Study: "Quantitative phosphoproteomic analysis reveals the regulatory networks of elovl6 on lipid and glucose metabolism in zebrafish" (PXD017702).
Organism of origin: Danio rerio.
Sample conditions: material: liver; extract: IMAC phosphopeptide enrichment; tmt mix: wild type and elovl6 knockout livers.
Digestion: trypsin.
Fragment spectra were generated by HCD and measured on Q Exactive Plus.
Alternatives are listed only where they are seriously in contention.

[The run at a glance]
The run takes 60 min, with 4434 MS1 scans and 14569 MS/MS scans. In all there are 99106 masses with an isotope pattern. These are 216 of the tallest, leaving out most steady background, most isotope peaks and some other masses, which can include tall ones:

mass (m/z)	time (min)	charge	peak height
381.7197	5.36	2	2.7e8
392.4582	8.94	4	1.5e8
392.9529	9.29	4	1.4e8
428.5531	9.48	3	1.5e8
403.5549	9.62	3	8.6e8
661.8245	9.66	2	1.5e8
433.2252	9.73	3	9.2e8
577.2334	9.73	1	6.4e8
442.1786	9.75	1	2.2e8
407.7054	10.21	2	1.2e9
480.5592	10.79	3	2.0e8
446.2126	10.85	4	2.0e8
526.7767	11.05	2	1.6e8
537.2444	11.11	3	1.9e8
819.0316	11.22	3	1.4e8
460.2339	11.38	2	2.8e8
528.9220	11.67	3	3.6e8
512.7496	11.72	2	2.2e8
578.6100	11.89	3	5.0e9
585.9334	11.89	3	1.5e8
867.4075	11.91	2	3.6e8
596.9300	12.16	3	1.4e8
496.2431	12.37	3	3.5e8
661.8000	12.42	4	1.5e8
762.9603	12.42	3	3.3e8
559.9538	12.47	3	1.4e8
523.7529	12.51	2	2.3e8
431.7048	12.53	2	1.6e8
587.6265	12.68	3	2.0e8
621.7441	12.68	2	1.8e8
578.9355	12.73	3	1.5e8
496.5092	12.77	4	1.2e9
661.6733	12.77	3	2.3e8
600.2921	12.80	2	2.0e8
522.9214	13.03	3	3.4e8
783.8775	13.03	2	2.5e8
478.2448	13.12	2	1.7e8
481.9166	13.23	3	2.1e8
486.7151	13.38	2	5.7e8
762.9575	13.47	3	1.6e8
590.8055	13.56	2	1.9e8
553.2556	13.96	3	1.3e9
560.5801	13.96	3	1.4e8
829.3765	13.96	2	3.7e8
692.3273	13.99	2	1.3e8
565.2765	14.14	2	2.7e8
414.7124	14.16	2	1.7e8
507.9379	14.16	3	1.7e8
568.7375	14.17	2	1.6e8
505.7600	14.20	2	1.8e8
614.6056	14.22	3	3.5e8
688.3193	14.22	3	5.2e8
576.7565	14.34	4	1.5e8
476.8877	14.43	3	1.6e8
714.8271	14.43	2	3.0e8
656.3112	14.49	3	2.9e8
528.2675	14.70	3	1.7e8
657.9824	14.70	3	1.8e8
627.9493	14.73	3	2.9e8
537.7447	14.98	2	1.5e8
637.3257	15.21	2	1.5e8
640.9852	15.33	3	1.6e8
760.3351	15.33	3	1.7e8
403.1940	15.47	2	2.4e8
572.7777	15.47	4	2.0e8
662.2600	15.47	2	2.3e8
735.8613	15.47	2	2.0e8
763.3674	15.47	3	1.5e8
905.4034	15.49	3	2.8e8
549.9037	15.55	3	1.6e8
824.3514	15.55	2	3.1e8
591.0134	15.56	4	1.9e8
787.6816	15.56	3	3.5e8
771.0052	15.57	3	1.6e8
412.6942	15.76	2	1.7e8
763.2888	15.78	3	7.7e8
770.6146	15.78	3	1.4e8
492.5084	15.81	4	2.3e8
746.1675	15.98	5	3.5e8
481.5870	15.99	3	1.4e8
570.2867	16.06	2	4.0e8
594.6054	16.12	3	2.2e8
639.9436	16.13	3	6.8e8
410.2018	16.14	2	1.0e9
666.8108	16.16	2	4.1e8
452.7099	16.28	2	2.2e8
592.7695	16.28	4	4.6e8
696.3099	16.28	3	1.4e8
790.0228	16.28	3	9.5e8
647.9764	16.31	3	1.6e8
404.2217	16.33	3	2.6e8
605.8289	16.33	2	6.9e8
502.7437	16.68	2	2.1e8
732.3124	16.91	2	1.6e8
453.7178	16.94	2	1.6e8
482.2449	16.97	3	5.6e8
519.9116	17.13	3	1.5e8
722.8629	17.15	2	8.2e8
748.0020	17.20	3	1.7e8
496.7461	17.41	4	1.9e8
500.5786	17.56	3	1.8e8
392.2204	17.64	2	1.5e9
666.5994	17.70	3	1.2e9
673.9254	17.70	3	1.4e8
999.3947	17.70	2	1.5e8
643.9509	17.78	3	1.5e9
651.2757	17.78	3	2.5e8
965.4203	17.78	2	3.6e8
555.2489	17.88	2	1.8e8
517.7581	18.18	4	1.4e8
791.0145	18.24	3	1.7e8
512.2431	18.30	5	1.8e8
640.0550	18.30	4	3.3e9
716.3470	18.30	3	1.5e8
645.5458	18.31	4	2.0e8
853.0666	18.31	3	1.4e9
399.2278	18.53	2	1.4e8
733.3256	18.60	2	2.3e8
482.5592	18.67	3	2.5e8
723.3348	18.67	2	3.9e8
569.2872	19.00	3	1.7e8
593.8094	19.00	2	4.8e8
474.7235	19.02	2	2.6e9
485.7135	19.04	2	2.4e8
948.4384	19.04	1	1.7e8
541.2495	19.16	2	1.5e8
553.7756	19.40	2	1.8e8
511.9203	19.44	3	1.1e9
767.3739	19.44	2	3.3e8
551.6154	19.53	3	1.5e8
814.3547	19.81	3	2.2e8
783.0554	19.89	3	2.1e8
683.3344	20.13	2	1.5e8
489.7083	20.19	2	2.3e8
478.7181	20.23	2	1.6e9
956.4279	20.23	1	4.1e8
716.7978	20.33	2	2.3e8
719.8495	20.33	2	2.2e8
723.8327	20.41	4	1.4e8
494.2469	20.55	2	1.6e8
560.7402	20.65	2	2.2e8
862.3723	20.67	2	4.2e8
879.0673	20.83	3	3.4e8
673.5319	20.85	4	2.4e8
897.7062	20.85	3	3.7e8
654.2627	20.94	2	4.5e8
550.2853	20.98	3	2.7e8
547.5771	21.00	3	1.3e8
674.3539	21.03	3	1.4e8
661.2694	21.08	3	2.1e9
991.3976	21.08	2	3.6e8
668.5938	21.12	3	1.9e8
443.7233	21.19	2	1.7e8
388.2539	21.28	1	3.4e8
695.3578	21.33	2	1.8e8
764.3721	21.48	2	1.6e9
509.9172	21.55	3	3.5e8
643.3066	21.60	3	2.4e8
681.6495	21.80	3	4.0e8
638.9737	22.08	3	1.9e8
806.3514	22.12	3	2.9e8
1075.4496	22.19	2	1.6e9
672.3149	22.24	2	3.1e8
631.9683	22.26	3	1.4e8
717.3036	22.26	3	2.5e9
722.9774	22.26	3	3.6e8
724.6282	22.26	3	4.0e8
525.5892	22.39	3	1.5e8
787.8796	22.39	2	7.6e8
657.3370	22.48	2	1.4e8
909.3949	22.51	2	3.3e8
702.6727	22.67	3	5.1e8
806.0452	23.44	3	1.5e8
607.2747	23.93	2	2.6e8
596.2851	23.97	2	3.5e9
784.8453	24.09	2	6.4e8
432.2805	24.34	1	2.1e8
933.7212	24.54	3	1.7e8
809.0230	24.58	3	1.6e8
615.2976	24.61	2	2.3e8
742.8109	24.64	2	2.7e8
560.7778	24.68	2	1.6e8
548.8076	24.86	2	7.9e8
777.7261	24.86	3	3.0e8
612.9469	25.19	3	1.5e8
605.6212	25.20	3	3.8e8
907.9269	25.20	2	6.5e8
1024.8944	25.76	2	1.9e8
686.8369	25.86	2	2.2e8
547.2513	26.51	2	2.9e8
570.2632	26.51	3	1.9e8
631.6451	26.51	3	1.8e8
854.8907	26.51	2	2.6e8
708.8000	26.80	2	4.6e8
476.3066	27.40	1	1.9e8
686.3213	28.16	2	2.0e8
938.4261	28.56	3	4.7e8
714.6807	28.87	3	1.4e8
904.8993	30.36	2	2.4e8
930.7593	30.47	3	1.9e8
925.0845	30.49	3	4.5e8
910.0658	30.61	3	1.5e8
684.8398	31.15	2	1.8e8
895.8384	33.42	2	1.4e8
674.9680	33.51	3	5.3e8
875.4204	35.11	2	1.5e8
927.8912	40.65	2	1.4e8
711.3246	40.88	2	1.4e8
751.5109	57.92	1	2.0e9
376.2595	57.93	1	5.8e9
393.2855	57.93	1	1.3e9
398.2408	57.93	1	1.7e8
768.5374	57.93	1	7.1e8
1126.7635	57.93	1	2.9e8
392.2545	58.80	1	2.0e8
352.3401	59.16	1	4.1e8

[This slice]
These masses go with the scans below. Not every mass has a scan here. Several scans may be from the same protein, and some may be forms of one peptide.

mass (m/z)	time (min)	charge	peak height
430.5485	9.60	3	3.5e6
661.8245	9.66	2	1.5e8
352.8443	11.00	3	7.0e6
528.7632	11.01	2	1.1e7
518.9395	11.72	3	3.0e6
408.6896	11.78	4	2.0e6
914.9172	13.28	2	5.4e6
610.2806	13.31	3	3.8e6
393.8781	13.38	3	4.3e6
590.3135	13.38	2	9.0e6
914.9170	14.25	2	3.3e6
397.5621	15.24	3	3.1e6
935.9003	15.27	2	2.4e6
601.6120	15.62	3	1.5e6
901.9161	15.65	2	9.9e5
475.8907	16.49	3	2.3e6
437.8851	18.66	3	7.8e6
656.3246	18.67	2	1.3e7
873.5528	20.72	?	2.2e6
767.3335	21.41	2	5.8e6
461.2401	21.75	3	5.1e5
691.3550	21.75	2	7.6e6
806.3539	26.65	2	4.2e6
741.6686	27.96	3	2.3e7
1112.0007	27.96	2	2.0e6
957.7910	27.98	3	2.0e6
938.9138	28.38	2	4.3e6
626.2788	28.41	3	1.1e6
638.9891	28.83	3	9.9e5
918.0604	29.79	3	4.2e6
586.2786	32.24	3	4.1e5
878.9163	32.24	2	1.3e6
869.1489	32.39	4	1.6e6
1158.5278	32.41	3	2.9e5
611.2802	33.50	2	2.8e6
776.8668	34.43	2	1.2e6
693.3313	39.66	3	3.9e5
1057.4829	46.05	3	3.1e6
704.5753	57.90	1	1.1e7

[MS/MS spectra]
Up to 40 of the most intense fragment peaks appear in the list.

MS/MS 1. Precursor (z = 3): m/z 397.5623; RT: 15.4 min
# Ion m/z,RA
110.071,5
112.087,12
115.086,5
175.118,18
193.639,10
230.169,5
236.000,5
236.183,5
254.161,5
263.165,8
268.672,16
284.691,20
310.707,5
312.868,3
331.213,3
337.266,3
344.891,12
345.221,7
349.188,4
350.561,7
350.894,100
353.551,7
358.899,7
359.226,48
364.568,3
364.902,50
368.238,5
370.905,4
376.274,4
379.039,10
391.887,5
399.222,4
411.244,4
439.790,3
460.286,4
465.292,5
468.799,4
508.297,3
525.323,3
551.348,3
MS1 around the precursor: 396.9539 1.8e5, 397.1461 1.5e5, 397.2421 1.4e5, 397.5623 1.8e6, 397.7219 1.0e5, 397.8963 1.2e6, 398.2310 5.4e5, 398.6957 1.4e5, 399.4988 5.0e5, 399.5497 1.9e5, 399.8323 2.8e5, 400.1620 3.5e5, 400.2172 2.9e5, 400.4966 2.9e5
Assigned peaks:
175.118 y1
525.323 y4
263.165 y4++
193.639 b1++
411.244 y3-NH3
508.297 y4-NH3
284.691 b3-H3PO4++
364.902 prec-H3PO4+++
391.887 prec-NH3+++
112.087 R-NH3 immonium
230.169 intact tag
Rank 1: [TMT6plex]-RLS[Phospho]PPRR [fairly high]
Source protein: RNA-binding protein with serine-rich domain 1 (rnps1, Q6PG31)

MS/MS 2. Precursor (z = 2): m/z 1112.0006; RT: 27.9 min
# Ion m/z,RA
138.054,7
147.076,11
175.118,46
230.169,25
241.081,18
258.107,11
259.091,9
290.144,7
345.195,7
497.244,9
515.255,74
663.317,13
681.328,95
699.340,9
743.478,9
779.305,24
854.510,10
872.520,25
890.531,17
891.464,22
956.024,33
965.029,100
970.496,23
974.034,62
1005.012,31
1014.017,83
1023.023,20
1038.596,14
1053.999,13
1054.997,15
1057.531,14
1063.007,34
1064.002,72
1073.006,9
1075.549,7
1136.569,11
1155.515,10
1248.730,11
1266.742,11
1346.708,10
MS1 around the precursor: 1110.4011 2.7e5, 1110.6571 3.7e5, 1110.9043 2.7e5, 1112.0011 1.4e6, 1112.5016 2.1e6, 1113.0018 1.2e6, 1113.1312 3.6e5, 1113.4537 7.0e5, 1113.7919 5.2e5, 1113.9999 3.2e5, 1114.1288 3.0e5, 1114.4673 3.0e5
Assigned peaks:
175.118 y1
290.144 y2
515.255 y5
779.305 y7
970.496 b4
497.244 y5-H2O
681.328 y7-H3PO4
891.464 y9-H3PO4
1155.515 y11-H3PO4
743.478 b3-H3PO4
872.520 b4-H3PO4
1136.569 b6-H3PO4
1346.708 b8-H3PO4
1063.007 prec-H3PO4++
230.169 intact tag
Rank 1: [TMT6plex]-S[Phospho]SK[TMT6plex]EPS[Phospho]PIPS[Phospho]PGADR [low]; alternatively [TMT6plex]-SS[Phospho]K[TMT6plex]EPS[Phospho]PIPS[Phospho]PGADR [low]
Source protein: Spectrin beta chain (sptbn1, A0AB13A3L2)

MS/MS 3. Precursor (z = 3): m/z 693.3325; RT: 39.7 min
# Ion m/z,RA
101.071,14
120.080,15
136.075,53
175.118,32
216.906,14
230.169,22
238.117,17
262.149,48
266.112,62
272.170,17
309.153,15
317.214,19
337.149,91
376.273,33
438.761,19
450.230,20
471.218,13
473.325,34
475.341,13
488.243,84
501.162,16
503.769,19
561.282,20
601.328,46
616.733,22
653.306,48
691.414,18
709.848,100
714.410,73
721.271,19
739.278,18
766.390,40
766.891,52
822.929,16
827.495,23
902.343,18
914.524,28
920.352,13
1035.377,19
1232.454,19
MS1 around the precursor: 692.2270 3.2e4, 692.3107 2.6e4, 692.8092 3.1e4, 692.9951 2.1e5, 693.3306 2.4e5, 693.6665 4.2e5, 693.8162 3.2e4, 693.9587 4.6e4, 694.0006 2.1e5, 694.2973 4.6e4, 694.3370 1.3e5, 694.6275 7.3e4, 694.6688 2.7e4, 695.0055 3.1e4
Assigned peaks:
175.118 y1
262.149 y2
488.243 y4
601.328 y5
714.410 y6
827.495 y7
914.524 y8
920.352 b6
1035.377 b7
471.218 y4-NH3
739.278 b5-H2O
902.343 b6-H2O
1232.454 b9-H2O
101.071 Q immonium
136.075 Y immonium
230.169 intact tag
Rank 1: [TMT6plex]-SDGS[Phospho]TYDQSLLIPESR via the M+1 peak [very low]; alternatively [TMT6plex]-S[Phospho]DGSTYDQSLLIPESR via the M+1 peak [very low]; alternatively [TMT6plex]-SDGSTY[Phospho]DQSLLIPESR via the M+1 peak [very low]
Source protein: Rho guanine nucleotide exchange factor 16 isoform X1 (arhgef16, A0A8M2BEQ4)

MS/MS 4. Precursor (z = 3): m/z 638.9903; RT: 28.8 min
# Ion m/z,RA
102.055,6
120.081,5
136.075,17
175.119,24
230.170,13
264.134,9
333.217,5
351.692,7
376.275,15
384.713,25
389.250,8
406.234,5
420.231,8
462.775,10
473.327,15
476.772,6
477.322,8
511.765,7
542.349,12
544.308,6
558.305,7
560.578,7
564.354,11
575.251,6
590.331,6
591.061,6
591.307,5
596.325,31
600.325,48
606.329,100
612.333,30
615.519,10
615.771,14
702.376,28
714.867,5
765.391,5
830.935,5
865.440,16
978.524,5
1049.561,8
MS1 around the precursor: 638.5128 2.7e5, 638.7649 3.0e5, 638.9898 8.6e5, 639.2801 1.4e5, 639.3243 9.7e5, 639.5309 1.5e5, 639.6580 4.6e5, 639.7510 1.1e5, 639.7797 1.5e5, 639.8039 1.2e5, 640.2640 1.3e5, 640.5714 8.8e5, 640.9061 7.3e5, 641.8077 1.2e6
Assigned peaks:
175.119 y1
389.250 y3
702.376 y6
351.692 y6++
865.440 y7
978.524 y8
1049.561 y9
384.713 b5-H3PO4++
420.231 b6-H3PO4++
476.772 b7-H3PO4++
558.305 b8-H3PO4++
714.867 b11-H3PO4++
765.391 b12-H3PO4++
606.329 prec-H3PO4+++
102.055 E immonium
136.075 Y immonium
230.170 intact tag
Rank 1: [TMT6plex]-ERPSS[Phospho]AIYPSETLR [medium]; alternatively [TMT6plex]-ERPS[Phospho]SAIYPSETLR [very low]
Source protein: Rho guanine nucleotide exchange factor 2 isoform X1 (arhgef2b, A0A8M9PUS2)

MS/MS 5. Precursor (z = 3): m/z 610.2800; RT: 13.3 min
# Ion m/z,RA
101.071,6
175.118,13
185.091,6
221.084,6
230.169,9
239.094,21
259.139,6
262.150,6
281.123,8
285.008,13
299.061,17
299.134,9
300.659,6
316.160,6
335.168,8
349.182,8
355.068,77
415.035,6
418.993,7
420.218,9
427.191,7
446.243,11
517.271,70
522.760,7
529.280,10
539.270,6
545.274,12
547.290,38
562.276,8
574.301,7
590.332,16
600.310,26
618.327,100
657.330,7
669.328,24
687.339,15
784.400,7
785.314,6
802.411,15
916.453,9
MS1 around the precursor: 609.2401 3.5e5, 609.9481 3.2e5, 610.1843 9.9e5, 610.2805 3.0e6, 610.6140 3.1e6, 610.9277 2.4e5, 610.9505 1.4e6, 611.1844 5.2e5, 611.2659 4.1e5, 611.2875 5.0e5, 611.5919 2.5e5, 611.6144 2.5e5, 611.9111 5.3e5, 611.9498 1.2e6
Assigned peaks:
175.118 y1
262.150 y2
349.182 y3
420.218 y4
517.271 y5
259.139 y5++
785.314 y7
446.243 b2
547.290 b3
618.327 b4
802.411 b6
916.453 b7
300.659 y6-H3PO4++
687.339 y7-H3PO4
529.280 b3-H2O
784.400 b6-H2O
590.332 a4
185.091 internal PS
281.123 internal PSN-H2O
299.134 internal PSN
427.191 internal PSNQ
101.071 Q immonium
230.169 intact tag
Rank 1: [TMT6plex]-SETAPSNQST[Phospho]PASSR [high]
Source protein: Spectrin beta chain (sptbn1, A0AB13A3L2)

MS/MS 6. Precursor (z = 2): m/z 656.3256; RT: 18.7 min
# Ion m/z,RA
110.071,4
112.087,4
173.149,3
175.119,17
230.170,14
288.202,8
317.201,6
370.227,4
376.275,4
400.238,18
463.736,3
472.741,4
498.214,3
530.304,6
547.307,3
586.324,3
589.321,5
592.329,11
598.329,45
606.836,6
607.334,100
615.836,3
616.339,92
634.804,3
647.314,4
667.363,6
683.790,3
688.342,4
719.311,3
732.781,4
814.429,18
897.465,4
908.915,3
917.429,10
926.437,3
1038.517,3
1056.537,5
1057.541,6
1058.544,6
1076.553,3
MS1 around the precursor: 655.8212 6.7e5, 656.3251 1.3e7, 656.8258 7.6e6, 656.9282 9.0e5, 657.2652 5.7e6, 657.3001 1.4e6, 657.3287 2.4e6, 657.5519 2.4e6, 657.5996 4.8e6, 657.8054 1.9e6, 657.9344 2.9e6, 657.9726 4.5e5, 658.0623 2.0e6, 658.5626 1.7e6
Assigned peaks:
175.119 y1
288.202 y2
530.304 y5
667.363 y6
814.429 y7
317.201 b1
498.214 b2
897.465 y8-H3PO4
400.238 b2-H3PO4
547.307 b3-H3PO4
463.736 b7-H3PO4++
607.334 prec-H3PO4++
647.314 prec-H2O++
110.071 H immonium
112.087 R-NH3 immonium
230.170 intact tag
Rank 1: [TMT6plex]-ST[Phospho]FHGGQLR [fairly high]
Source protein: MAP/microtubule affinity-regulating kinase 3 (mark3b, A0A8M3AL25)

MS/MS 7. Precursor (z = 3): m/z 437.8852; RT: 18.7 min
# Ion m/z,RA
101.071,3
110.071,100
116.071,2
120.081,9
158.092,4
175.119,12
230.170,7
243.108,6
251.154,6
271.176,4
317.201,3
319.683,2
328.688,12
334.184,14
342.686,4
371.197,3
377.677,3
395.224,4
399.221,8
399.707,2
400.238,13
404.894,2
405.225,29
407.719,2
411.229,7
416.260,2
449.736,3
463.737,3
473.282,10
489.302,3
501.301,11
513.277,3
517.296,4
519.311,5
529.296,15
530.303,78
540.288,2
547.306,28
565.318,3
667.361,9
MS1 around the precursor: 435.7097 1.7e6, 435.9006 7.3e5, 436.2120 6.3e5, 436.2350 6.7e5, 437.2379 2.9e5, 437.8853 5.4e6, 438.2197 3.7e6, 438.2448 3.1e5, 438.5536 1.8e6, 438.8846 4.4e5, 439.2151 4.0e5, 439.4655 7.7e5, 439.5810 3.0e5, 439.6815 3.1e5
The same neutral mass as scan 6, at another charge and at about the same time. The peaks in common include that scan's b1, y1, y5 and y6.
Assigned peaks:
175.119 y1
416.260 y3
473.282 y4
530.303 y5
667.361 y6
334.184 y6++
407.719 y7++
317.201 b1
158.092 y1-NH3
271.176 y2-NH3
513.277 y5-NH3
400.238 b2-H3PO4
547.306 b3-H3PO4
342.686 b4-H3PO4++
371.197 b5-H3PO4++
399.707 b6-H3PO4++
463.737 b7-H3PO4++
405.225 prec-H3PO4+++
243.108 internal GGQ
101.071 Q immonium
110.071 H immonium
120.081 F immonium
230.170 intact tag
Rank 1: [TMT6plex]-ST[Phospho]FHGGQLR [medium]; alternatively [TMT6plex]-S[Phospho]TFHGGQLR [very low]
Source protein: MAP/microtubule affinity-regulating kinase 3 (mark3b, A0A8M3AL25)

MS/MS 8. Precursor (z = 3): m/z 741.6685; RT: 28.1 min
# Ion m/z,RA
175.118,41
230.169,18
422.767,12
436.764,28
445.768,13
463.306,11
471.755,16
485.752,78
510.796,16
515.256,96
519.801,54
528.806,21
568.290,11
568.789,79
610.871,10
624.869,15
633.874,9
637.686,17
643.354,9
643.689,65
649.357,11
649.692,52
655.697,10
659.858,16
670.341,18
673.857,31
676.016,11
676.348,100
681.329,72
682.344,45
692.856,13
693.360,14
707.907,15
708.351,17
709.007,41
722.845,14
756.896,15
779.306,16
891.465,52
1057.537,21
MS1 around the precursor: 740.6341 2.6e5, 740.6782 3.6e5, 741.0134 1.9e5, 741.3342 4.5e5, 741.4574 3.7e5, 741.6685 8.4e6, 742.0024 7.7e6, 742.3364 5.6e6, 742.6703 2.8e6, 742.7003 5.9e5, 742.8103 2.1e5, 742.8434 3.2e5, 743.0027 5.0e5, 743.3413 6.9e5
Assigned peaks:
175.118 y1
515.256 y5
779.306 y7
485.752 b4++
722.845 b8++
681.329 y7-H3PO4
891.465 y9-H3PO4
436.764 b4-H3PO4++
568.789 b6-H3PO4++
673.857 b8-H3PO4++
709.007 prec-H3PO4+++
230.169 intact tag
Rank 1: [TMT6plex]-SS[Phospho]K[TMT6plex]EPS[Phospho]PIPS[Phospho]PGADR [low]; alternatively [TMT6plex]-S[Phospho]SK[TMT6plex]EPS[Phospho]PIPS[Phospho]PGADR [very low]
Source protein: Spectrin beta chain (sptbn1, A0AB13A3L2)

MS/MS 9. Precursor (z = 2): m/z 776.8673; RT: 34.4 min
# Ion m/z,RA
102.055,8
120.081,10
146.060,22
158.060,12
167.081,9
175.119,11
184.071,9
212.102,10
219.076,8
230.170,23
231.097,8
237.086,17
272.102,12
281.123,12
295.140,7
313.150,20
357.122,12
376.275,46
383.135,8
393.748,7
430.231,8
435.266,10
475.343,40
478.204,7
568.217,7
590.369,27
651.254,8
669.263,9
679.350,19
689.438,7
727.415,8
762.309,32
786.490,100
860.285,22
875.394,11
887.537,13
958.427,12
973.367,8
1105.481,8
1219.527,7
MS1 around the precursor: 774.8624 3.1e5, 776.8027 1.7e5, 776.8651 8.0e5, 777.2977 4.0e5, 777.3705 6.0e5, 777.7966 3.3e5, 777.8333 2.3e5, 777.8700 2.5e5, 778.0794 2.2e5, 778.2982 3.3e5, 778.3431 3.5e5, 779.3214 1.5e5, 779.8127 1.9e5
Assigned peaks:
376.275 y1
475.343 y2
590.369 y3
689.438 y4
786.490 y5
393.748 y5++
887.537 y6
435.266 y6-H2O++
357.122 b3-H3PO4
568.217 b5-H3PO4
669.263 b6-H3PO4
212.102 internal PN
295.140 internal PNT-H2O
313.150 internal PNT
230.170 intact tag
Rank 1: [Acetyl]-MNS[Phospho]PNTPVDVK[TMT6plex] [high]
Source protein: Histone deacetylase (hdac5, A0A8M3AQU0)

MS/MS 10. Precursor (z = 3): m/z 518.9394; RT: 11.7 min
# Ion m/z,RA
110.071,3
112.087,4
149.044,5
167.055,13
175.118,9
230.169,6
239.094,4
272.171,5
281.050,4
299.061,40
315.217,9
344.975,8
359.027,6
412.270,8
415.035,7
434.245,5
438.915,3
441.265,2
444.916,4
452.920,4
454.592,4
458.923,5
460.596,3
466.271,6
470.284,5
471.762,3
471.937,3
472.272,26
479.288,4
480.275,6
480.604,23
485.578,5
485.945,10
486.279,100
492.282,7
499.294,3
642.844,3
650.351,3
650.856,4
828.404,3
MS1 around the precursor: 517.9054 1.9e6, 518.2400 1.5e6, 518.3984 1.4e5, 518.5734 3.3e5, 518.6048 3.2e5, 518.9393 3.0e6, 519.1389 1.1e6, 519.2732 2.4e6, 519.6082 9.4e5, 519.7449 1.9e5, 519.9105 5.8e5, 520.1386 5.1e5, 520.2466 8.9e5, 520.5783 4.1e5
Assigned peaks:
175.118 y1
272.171 y2
315.217 y3++
471.762 y6-H3PO4++
828.404 b5-H3PO4
486.279 prec-H3PO4+++
112.087 R-NH3 immonium
230.169 intact tag
Rank 1: [TMT6plex]-ERS[Phospho]EDK[TMT6plex]PR [high]
Source protein: RNA-binding protein with serine-rich domain 1 (rnps1, Q6PG31)

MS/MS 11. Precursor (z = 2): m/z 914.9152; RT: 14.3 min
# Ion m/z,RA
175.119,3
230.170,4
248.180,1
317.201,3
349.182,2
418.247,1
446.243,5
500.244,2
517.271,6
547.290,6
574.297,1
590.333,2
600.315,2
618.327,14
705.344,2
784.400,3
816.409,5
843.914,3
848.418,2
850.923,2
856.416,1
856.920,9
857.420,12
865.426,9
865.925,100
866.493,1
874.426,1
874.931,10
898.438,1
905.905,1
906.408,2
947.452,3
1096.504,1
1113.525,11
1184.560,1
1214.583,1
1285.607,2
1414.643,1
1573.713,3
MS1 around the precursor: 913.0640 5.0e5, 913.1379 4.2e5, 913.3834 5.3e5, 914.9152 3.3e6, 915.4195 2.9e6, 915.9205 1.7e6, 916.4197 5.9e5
The same neutral mass as scan 5, in a different charge state. A modification may sit on another residue here, which would move the fragments between the two sites. The peaks in common include scan 5's b2, b3, b4, y1, y3 and y5.
Assigned peaks:
175.119 y1
349.182 y3
517.271 y5
705.344 y7
947.452 y9
317.201 b1
446.243 b2
547.290 b3
618.327 b4
500.244 y5-NH3
1184.560 y12-H3PO4
1285.607 y13-H3PO4
1414.643 y14-H3PO4
600.315 b4-H2O
784.400 b6-H3PO4
898.438 b7-H3PO4
1113.525 b9-H3PO4
1214.583 b10-H3PO4
418.247 a2
590.333 a4
865.925 prec-H3PO4++
905.905 prec-H2O++
906.408 prec-NH3++
230.170 intact tag
Rank 1: [TMT6plex]-SETAPS[Phospho]NQSTPASSR [low]; alternatively [TMT6plex]-SETAPSNQST[Phospho]PASSR [very low]; alternatively [TMT6plex]-SETAPS[Phospho]NQTSPASSR [very low]
Source protein: Spectrin beta chain (sptbn1, A0AB13A3L2)

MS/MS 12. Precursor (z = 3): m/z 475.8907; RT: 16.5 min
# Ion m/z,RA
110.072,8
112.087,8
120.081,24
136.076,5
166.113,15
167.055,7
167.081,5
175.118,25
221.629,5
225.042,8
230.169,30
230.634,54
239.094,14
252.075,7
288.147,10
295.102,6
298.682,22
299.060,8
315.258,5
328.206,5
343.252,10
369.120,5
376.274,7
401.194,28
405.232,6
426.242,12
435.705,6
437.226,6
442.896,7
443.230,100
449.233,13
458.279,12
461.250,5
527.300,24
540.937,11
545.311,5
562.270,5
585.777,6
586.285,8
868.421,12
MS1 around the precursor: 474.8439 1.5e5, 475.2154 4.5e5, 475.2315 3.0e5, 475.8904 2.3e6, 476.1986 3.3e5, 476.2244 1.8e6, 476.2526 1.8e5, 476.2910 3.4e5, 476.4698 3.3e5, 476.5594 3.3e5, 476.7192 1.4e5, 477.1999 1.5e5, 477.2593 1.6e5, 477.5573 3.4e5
Assigned peaks:
175.118 y1
166.113 y2++
230.634 y3++
288.147 y4++
401.194 y6++
343.252 b1
458.279 b2
221.629 y3-H2O++
435.705 y7-H3PO4++
527.300 b3-H3PO4
868.421 b6-H3PO4
315.258 a1
443.230 prec-H3PO4+++
112.087 R-NH3 immonium
230.169 intact tag
Rank 1: [TMT6plex]-LDS[Phospho]PEDERR [high]
Source protein: Rho guanine nucleotide exchange factor 16 isoform X1 (arhgef16, A0A8M2BEQ4)

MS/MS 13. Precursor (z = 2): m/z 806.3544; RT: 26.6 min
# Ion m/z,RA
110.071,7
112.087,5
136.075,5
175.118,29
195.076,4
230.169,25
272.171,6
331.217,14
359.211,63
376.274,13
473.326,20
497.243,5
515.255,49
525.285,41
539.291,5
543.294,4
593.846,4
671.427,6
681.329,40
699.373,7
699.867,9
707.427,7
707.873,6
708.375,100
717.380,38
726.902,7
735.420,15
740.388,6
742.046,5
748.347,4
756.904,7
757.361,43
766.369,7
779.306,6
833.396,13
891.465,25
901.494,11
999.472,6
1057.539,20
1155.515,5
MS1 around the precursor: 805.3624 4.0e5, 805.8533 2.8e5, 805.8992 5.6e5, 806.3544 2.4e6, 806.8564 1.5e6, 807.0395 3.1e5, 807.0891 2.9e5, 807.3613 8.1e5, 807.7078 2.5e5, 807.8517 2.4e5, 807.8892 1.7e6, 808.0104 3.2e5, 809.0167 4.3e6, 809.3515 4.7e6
Assigned peaks:
175.118 y1
515.255 y5
779.306 y7
359.211 b1
833.396 b5
497.243 y5-H2O
681.329 y7-H3PO4
891.465 y9-H3PO4
1155.515 y11-H3PO4
525.285 b3-H3PO4
735.420 b5-H3PO4
999.472 b7-H3PO4
331.217 a1
757.361 prec-H3PO4++
112.087 R-NH3 immonium
230.169 intact tag
Rank 1: [TMT6plex]-EPS[Phospho]PIPS[Phospho]PGADR [fairly high]
Source protein: Spectrin beta chain (sptbn1, A0AB13A3L2)

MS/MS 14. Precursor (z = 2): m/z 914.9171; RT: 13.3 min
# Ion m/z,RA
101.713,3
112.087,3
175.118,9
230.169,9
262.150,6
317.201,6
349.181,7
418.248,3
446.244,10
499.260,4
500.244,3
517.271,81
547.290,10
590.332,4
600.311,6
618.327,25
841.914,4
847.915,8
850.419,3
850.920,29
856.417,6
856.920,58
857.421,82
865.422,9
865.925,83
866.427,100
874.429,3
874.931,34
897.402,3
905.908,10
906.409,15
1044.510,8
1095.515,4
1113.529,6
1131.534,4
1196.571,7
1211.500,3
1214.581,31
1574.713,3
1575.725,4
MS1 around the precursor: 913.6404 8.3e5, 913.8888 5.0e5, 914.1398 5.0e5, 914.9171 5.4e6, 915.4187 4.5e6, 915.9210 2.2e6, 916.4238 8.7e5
The same neutral mass as scan 5, in a different charge state and at about the same time. Shared peaks include scan 5's b2, b3, b4, y1, y2, y3 and y5.
Assigned peaks:
175.118 y1
262.150 y2
349.181 y3
517.271 y5
1211.500 y11
317.201 b1
446.244 b2
547.290 b3
618.327 b4
1044.510 b8
1131.534 b9
499.260 y5-H2O
500.244 y5-NH3
600.311 b4-H2O
1113.529 b9-H2O
1214.581 b10-H3PO4
418.248 a2
590.332 a4
865.925 prec-H3PO4++
905.908 prec-H2O++
112.087 R-NH3 immonium
230.169 intact tag
866.427 prec-H3PO4++ isotope
906.409 prec-H2O++ isotope
Rank 1: [TMT6plex]-SETAPSNQST[Phospho]PASSR [high]
Source protein: Spectrin beta chain (sptbn1, A0AB13A3L2)

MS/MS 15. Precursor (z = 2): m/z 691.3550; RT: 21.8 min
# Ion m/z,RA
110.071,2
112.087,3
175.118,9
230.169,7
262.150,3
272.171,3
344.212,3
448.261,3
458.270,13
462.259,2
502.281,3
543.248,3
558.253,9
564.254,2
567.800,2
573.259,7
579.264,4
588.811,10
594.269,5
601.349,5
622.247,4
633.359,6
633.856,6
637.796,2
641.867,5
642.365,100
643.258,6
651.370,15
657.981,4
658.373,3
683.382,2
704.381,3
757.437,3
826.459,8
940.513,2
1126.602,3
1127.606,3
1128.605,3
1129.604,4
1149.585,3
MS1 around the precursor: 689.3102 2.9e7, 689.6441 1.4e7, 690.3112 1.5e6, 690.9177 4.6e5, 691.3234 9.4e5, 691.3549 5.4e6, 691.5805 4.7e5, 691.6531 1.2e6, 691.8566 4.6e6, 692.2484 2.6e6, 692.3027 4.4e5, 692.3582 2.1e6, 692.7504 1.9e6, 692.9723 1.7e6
Assigned peaks:
175.118 y1
262.150 y2
458.270 y4
344.212 b1
502.281 b3
601.349 b4
658.373 b5
757.437 b6
683.382 y7-H3PO4
940.513 y10-H3PO4
826.459 b7-H3PO4
642.365 prec-H3PO4++
112.087 R-NH3 immonium
230.169 intact tag
Rank 1: [TMT6plex]-NSAVGVS[Phospho]PVSR [high]
Source protein: Regulation of nuclear pre-mRNA domain-containing protein 2 (rprd2a, Q6PGU3)

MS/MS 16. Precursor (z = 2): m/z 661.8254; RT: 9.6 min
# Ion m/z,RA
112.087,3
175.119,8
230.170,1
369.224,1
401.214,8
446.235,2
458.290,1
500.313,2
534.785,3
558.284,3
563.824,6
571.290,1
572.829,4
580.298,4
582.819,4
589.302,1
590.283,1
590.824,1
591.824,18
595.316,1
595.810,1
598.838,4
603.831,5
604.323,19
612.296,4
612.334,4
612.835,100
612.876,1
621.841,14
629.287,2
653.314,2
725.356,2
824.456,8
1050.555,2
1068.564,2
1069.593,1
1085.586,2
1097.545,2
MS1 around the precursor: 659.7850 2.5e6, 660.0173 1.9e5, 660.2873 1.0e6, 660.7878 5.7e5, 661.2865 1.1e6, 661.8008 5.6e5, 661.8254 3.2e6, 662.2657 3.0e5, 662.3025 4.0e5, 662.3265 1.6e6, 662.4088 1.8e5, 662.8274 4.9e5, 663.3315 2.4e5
Assigned peaks:
175.119 y1
401.214 y3
500.313 b2
725.356 y7-H3PO4
824.456 b6-H3PO4
1050.555 b8-H3PO4
612.835 prec-H3PO4++
653.314 prec-NH3++
112.087 R-NH3 immonium
230.170 intact tag
Rank 1: [TMT6plex]-NRPTGS[Phospho]PER [very low]
Source protein: Arginine-glutamic acid dipeptide repeats protein (rereb, E7FCG5), if the peptide is right

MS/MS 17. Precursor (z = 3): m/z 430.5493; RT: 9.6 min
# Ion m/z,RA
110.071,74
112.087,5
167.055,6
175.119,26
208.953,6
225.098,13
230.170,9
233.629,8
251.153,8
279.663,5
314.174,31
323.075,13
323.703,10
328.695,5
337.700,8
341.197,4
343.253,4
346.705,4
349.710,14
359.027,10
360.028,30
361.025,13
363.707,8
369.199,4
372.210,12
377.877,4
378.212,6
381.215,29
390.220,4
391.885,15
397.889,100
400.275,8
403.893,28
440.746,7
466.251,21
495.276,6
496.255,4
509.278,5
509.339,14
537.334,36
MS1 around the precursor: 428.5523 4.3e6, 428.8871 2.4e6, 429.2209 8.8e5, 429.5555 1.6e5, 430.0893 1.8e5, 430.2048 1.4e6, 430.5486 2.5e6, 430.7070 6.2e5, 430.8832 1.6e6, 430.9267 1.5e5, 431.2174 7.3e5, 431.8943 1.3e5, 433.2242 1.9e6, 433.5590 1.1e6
Assigned peaks:
175.119 y1
369.199 y3
466.251 y4
233.629 y4++
251.153 b2++
279.663 b3++
314.174 b4-H3PO4++
363.707 b5-H3PO4++
440.746 b7-H3PO4++
509.278 b8-H3PO4++
397.889 prec-H3PO4+++
110.071 H immonium
112.087 R-NH3 immonium
230.170 intact tag
Rank 1: [TMT6plex]-RDGS[Phospho]VPGHR [high]
Source protein: NFX1-type zinc finger-containing protein 1 isoform X1 (znfx1, A0AC58JWC6)

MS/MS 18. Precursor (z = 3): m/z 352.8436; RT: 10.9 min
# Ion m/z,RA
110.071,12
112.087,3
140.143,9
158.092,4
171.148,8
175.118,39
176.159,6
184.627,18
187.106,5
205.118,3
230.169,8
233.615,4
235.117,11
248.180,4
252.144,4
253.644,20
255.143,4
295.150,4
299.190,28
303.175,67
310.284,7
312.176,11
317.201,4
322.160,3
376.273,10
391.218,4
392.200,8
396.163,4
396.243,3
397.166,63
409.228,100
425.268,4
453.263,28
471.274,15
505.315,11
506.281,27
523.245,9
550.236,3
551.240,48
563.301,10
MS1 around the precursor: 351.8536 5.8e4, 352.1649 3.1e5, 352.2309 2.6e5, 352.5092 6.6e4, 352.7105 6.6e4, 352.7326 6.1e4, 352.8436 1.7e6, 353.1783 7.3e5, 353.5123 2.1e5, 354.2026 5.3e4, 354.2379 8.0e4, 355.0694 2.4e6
Assigned peaks:
175.118 y1
312.176 y2
409.228 y3
205.118 y3++
506.281 y4
253.644 y4++
563.301 y5
397.166 b1
551.240 b3
158.092 y1-NH3
295.150 y2-NH3
391.218 y3-H2O
392.200 y3-NH3
396.243 b2-H3PO4
453.263 b3-H3PO4
523.245 a3
235.117 internal PH
110.071 H immonium
112.087 R-NH3 immonium
230.169 intact tag
Rank 1: [TMT6plex]-S[Phospho]PGPPHR [high]
Source protein: WASP actin nucleation promoting factor b (wasb, Q7T318)

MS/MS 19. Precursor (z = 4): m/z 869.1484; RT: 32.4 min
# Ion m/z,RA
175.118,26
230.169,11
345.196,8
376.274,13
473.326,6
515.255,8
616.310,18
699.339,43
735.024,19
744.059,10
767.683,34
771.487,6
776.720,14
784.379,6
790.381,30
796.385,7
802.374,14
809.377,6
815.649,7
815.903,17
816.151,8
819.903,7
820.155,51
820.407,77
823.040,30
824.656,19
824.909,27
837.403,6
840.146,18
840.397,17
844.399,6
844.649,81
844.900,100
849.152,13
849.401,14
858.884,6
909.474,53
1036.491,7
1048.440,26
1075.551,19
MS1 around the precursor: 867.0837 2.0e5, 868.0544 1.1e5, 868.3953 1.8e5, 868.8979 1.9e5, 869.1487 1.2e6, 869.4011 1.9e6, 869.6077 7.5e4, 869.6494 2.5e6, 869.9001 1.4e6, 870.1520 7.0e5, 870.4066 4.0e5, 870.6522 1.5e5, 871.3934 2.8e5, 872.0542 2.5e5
Assigned peaks:
175.118 y1
515.255 y5
699.339 y7
909.474 y9
809.377 y20+++
345.196 b1
616.310 b4
802.374 b6
1048.440 b8
767.683 b17+++
1075.551 y11-H3PO4
858.884 b15-H3PO4++
844.649 prec-H3PO4++++
230.169 intact tag
844.900 prec-H3PO4++++ isotope
Rank 1: [TMT6plex]-DGVDGEMN[Deamidated]GVAERS[Phospho]SK[TMT6plex]EPS[Phospho]PIPSPGADR [fairly high]
Source protein: Spectrin beta chain (sptbn1, A0AB13A3L2)

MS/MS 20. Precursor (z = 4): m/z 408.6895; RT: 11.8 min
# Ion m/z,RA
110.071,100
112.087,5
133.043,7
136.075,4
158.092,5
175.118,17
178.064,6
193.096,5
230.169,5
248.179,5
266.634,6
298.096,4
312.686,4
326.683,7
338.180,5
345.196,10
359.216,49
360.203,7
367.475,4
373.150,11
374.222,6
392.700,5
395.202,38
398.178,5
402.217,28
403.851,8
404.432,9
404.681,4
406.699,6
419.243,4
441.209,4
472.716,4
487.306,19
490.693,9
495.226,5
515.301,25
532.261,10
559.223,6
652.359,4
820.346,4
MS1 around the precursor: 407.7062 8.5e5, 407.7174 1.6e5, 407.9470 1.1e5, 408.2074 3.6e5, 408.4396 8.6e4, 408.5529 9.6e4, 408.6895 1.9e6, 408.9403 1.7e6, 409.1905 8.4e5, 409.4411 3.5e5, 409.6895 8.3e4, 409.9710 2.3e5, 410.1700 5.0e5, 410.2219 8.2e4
Assigned peaks:
175.118 y1
338.180 y2
395.202 y3
532.261 y4
266.634 y4++
820.346 y6
490.693 y7++
559.223 y8++
373.150 y8+++
345.196 b1
402.217 b2
515.301 b3
652.359 b4
326.683 b4++
406.699 b5++
158.092 y1-NH3
374.222 a2
487.306 a3
404.432 prec-NH3++++
298.096 internal HC[Carbamidomethyl]
110.071 H immonium
112.087 R-NH3 immonium
133.043 C(cam) immonium
136.075 Y immonium
230.169 intact tag
404.681 prec-NH3++++ isotope
Rank 1: [TMT6plex]-DGIHC[Carbamidomethyl]C[Carbamidomethyl]QHGYR [high]
Source protein: Granulin 1 (grna.1, A8E5C4)

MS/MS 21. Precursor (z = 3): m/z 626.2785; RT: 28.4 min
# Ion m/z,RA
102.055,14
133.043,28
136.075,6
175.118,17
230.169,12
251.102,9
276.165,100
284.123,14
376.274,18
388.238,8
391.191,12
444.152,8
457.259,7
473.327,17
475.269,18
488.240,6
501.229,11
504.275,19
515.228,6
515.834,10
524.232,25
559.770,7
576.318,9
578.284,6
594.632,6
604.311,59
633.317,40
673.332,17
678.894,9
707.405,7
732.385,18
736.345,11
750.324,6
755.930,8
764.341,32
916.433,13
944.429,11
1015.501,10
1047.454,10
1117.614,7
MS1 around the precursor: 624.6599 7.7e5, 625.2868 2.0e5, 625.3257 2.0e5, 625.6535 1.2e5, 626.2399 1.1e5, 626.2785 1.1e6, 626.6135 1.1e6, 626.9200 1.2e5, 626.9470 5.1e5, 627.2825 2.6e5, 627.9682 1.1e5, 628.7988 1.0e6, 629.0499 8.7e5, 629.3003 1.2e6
Assigned peaks:
175.118 y1
276.165 y2
391.191 y3
504.275 y4
633.317 y5
732.385 y6
388.238 b2
475.269 b3
604.311 b4
764.341 b5
916.433 y8-H3PO4
1015.501 y9-H3PO4
457.259 b3-H2O
1047.454 b8-H3PO4
576.318 a4
736.345 a5
102.055 E immonium
133.043 C(cam) immonium
230.169 intact tag
Rank 1: [TMT6plex]-ASSEC[Carbamidomethyl]VS[Phospho]DVELDTR [high]
Source protein: ATP-dependent RNA helicase DDX54 isoform X1 (ddx54, A0AC58JHA3)

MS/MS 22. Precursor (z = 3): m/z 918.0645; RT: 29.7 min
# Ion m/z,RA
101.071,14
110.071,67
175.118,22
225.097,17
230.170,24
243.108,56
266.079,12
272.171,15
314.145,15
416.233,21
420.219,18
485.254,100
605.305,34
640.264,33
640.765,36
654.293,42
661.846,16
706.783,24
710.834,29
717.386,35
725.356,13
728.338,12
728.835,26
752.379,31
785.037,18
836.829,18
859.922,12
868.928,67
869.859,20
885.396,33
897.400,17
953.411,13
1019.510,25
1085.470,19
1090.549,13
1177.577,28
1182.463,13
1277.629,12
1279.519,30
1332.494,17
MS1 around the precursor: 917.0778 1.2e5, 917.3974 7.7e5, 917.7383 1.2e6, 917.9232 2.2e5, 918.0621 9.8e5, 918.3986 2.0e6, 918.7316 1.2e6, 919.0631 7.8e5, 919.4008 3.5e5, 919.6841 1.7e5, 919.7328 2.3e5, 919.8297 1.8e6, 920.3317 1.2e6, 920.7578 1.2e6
Assigned peaks:
243.108 y2
314.145 y3
1332.494 y12
1085.470 y19++
416.233 b2
654.293 b9++
710.834 b10++
225.097 y2-H2O
485.254 b3-H3PO4
605.305 b9-H3PO4++
661.846 b10-H3PO4++
885.396 prec-H3PO4+++
725.356 internal PRDLQD
101.071 Q immonium
110.071 H immonium
230.170 intact tag
Rank 1: [TMT6plex]-ADS[Phospho]PRDLQDIPEESEC[Carbamidomethyl]GTEAHS [fairly high]
Source protein: Rho guanine nucleotide exchange factor 2 isoform X1 (arhgef2b, A0A8M9PUS2)

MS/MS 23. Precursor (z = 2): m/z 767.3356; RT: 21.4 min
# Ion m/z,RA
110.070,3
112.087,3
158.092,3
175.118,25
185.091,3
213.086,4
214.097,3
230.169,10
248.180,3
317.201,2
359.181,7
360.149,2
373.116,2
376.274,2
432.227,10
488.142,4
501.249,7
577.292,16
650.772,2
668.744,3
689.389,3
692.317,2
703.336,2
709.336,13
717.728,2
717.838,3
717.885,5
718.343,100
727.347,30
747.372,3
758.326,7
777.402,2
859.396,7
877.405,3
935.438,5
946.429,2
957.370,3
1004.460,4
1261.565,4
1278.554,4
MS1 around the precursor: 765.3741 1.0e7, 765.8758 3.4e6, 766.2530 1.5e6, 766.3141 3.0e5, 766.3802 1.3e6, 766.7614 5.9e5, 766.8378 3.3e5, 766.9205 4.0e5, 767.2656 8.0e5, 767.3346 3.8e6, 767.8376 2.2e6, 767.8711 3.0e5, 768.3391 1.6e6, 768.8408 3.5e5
Assigned peaks:
175.118 y1
577.292 y5
692.317 y6
935.438 y9
317.201 b1
432.227 b2
957.370 b7
158.092 y1-NH3
360.149 y3-NH3
1004.460 y10-H3PO4
501.249 b3-H3PO4
859.396 b7-H3PO4
946.429 b8-H3PO4
1261.565 b11-H3PO4
718.343 prec-H3PO4++
758.326 prec-H2O++
112.087 R-NH3 immonium
230.169 intact tag
Rank 1: [TMT6plex]-SDS[Phospho]SGVDSLSDR [high]
Source protein: Protein phosphatase 1 regulatory subunit 12B isoform X8 (ppp1r12b, A0A8M9PF96)

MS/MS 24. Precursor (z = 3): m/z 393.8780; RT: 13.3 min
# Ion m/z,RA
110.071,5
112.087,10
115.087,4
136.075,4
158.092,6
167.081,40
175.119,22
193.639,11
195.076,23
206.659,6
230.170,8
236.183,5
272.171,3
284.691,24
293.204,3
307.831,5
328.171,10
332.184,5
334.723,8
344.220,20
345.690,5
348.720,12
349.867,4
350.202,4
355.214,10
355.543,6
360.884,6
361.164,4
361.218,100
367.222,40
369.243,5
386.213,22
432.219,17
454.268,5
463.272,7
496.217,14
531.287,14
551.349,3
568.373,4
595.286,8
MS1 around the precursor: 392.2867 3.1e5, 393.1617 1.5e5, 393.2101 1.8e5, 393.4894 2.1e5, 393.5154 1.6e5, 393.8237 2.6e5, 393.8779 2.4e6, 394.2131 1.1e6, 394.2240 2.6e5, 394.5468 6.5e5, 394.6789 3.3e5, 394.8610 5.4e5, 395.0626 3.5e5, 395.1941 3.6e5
Assigned peaks:
175.119 y1
386.213 y3
193.639 b1++
158.092 y1-NH3
568.373 b3-H3PO4
284.691 b3-H3PO4++
348.720 b4-H3PO4++
454.268 b6-H3PO4++
361.218 prec-H3PO4+++
112.087 R-NH3 immonium
230.170 intact tag
Rank 1: [TMT6plex]-RLS[Phospho]QPNR [high]
Source protein: Protein WWC3 (wwc3, A2RUW9)

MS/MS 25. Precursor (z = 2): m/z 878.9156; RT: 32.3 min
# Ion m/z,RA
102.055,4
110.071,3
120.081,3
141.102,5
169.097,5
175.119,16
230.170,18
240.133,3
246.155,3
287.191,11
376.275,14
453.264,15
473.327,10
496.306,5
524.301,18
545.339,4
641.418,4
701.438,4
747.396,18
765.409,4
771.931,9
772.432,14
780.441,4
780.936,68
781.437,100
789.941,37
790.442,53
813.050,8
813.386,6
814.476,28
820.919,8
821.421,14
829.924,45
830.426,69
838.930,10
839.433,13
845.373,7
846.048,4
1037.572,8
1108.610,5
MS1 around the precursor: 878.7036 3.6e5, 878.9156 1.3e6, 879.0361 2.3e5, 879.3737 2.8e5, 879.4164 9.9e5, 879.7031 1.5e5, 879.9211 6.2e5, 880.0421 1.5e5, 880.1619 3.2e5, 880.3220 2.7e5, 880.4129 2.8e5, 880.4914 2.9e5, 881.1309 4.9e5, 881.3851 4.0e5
Assigned peaks:
175.119 y1
246.155 y2
545.339 y5
814.476 y8
287.191 b1
1037.572 y11-H3PO4
1108.610 y12-H3PO4
453.264 b3-H3PO4
524.301 b4-H3PO4
845.373 b7-H3PO4
829.924 prec-H3PO4++
230.170 intact tag
830.426 prec-H3PO4++ isotope
Rank 1: [TMT6plex]-GPS[Phospho]APGS[Phospho]PATSIVAR [fairly high]
Source protein: Dematin (dmtn, A0AB40E6V5)

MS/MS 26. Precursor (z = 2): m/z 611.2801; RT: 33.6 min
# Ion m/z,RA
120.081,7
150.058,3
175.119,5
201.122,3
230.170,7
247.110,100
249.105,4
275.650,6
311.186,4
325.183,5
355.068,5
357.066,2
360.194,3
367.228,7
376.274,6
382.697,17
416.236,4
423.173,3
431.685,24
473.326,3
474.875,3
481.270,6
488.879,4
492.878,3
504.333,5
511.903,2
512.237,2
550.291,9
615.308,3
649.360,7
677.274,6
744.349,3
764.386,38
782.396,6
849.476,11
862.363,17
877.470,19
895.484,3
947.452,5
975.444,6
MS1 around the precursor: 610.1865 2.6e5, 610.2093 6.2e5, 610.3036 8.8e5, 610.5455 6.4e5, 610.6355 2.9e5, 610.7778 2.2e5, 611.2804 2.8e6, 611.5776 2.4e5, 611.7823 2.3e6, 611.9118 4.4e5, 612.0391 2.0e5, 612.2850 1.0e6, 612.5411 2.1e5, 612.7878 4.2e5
Assigned peaks:
150.058 y1
247.110 y2
360.194 y3
367.228 b1
481.270 b2
862.363 b5
431.685 b5++
975.444 b6
550.291 b3-H3PO4
649.360 b4-H3PO4
325.183 b4-H3PO4++
764.386 b5-H3PO4
382.697 b5-H3PO4++
423.173 b5-NH3++
877.470 b6-H3PO4
947.452 a6
230.170 intact tag
Rank 1: [TMT6plex]-HNS[Phospho]VDLPM [high]
Source protein: Fibroblast growth factor receptor substrate 2b (frs2b, F1Q5H9)

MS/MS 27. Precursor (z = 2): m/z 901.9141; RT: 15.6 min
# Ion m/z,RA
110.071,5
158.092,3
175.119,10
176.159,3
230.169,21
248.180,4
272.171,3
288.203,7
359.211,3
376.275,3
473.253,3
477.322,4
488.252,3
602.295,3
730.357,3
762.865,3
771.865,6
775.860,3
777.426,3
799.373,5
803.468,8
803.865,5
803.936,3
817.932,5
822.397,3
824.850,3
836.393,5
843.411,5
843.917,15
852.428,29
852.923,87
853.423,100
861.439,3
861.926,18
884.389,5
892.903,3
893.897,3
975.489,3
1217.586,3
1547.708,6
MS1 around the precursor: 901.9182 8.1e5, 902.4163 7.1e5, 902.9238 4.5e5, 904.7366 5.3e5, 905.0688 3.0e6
Assigned peaks:
376.275 y1
477.322 y2
777.426 y5
359.211 b1
488.252 b2
602.295 b3
730.357 b4
975.489 y7-H3PO4
1217.586 y9-H3PO4
799.373 b5-H3PO4
852.923 prec-H3PO4++
892.903 prec-H2O++
230.169 intact tag
853.423 prec-H3PO4++ isotope
Rank 1: [TMT6plex]-EENQS[Phospho]ENGETK[TMT6plex] [high]
Source protein: High mobility group nucleosomal binding domain 7 isoform X1 (hmgn7, E9QI01)

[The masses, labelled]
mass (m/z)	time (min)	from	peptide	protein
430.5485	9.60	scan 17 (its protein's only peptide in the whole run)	[TMT6plex]-RDGS[Phospho]VPGHR	znfx1 (rests on one peptide)
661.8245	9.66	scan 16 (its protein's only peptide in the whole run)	[TMT6plex]-NRPTGS[Phospho]PER (only a guess)	rereb, if the peptide is right (rests on one peptide)
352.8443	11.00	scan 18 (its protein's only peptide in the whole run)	[TMT6plex]-S[Phospho]PGPPHR	wasb (rests on one peptide)
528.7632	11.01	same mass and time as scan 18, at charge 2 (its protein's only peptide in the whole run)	[TMT6plex]-S[Phospho]PGPPHR	wasb (rests on one peptide)
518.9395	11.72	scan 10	[TMT6plex]-ERS[Phospho]EDK[TMT6plex]PR	rnps1
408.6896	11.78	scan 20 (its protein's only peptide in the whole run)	[TMT6plex]-DGIHC[Carbamidomethyl]C[Carbamidomethyl]QHGYR	grna.1 (rests on one peptide)
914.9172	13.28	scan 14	[TMT6plex]-SETAPSNQST[Phospho]PASSR	sptbn1
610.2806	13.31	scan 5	[TMT6plex]-SETAPSNQST[Phospho]PASSR	sptbn1
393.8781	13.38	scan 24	[TMT6plex]-RLS[Phospho]QPNR	wwc3
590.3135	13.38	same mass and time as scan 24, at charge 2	[TMT6plex]-RLS[Phospho]QPNR	wwc3
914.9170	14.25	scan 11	[TMT6plex]-SETAPS[Phospho]NQSTPASSR (site uncertain)	sptbn1
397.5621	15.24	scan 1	[TMT6plex]-RLS[Phospho]PPRR	rnps1
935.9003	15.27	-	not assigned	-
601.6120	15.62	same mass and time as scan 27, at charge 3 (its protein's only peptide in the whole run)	[TMT6plex]-EENQS[Phospho]ENGETK[TMT6plex]	hmgn7 (rests on one peptide)
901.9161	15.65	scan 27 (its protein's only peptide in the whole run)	[TMT6plex]-EENQS[Phospho]ENGETK[TMT6plex]	hmgn7 (rests on one peptide)
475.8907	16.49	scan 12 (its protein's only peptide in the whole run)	[TMT6plex]-LDS[Phospho]PEDERR	arhgef16 (rests on one peptide)
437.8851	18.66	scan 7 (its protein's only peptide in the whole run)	[TMT6plex]-ST[Phospho]FHGGQLR (site uncertain)	mark3b (rests on one peptide)
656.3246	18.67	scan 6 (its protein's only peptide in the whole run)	[TMT6plex]-ST[Phospho]FHGGQLR	mark3b (rests on one peptide)
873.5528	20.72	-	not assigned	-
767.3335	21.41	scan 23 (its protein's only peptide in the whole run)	[TMT6plex]-SDS[Phospho]SGVDSLSDR	ppp1r12b (rests on one peptide)
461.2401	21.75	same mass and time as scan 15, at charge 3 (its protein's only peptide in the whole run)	[TMT6plex]-NSAVGVS[Phospho]PVSR	rprd2a (rests on one peptide)
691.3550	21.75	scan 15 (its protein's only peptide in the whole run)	[TMT6plex]-NSAVGVS[Phospho]PVSR	rprd2a (rests on one peptide)
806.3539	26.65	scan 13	[TMT6plex]-EPS[Phospho]PIPS[Phospho]PGADR	sptbn1
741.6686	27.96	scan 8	[TMT6plex]-SS[Phospho]K[TMT6plex]EPS[Phospho]PIPS[Phospho]PGADR (site uncertain)	sptbn1
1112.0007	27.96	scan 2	[TMT6plex]-S[Phospho]SK[TMT6plex]EPS[Phospho]PIPS[Phospho]PGADR (site uncertain)	sptbn1
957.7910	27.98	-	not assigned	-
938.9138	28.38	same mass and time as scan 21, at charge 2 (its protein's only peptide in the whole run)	[TMT6plex]-ASSEC[Carbamidomethyl]VS[Phospho]DVELDTR	ddx54 (rests on one peptide)
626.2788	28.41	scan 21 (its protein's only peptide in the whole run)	[TMT6plex]-ASSEC[Carbamidomethyl]VS[Phospho]DVELDTR	ddx54 (rests on one peptide)
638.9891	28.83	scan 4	[TMT6plex]-ERPSS[Phospho]AIYPSETLR (site uncertain)	arhgef2b
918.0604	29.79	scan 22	[TMT6plex]-ADS[Phospho]PRDLQDIPEESEC[Carbamidomethyl]GTEAHS	arhgef2b
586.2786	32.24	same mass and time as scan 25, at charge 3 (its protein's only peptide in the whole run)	[TMT6plex]-GPS[Phospho]APGS[Phospho]PATSIVAR	dmtn (rests on one peptide)
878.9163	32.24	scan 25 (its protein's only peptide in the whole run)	[TMT6plex]-GPS[Phospho]APGS[Phospho]PATSIVAR	dmtn (rests on one peptide)
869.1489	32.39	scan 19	[TMT6plex]-DGVDGEMN[Deamidated]GVAERS[Phospho]SK[TMT6plex]EPS[Phospho]PIPSPGADR	sptbn1
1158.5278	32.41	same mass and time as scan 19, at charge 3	[TMT6plex]-DGVDGEMN[Deamidated]GVAERS[Phospho]SK[TMT6plex]EPS[Phospho]PIPSPGADR	sptbn1
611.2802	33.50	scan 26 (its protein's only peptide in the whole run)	[TMT6plex]-HNS[Phospho]VDLPM	frs2b (rests on one peptide)
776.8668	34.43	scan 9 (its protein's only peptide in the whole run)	[Acetyl]-MNS[Phospho]PNTPVDVK[TMT6plex]	hdac5 (rests on one peptide)
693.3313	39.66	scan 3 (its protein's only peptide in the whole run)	[TMT6plex]-SDGS[Phospho]TYDQSLLIPESR via the M+1 peak (site uncertain)	arhgef16 (rests on one peptide)
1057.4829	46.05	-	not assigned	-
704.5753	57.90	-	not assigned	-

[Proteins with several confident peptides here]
- Scans 1 and 10: 2 peptides of RNA-binding protein with serine-rich domain 1 (rnps1, Q6PG31). These scans cover residues 10-17 and 225-231 of its 283 residues.
- Scans 2, 5, 8, 11, 13, 14 and 19: 4 peptides of Spectrin beta chain (sptbn1, A0AB13A3L2). These scans cover residues 2055-2082 and 2219-2233 of its 2272 residues.
- Scans 3 and 12: 2 peptides of Rho guanine nucleotide exchange factor 16 isoform X1 (arhgef16, A0A8M2BEQ4). These scans cover residues 6-21 and 44-52 of its 662 residues.
- Scans 4 and 22: 2 peptides of Rho guanine nucleotide exchange factor 2 isoform X1 (arhgef2b, A0A8M9PUS2). These scans cover residues 126-139 and 851-872 of its 872 residues.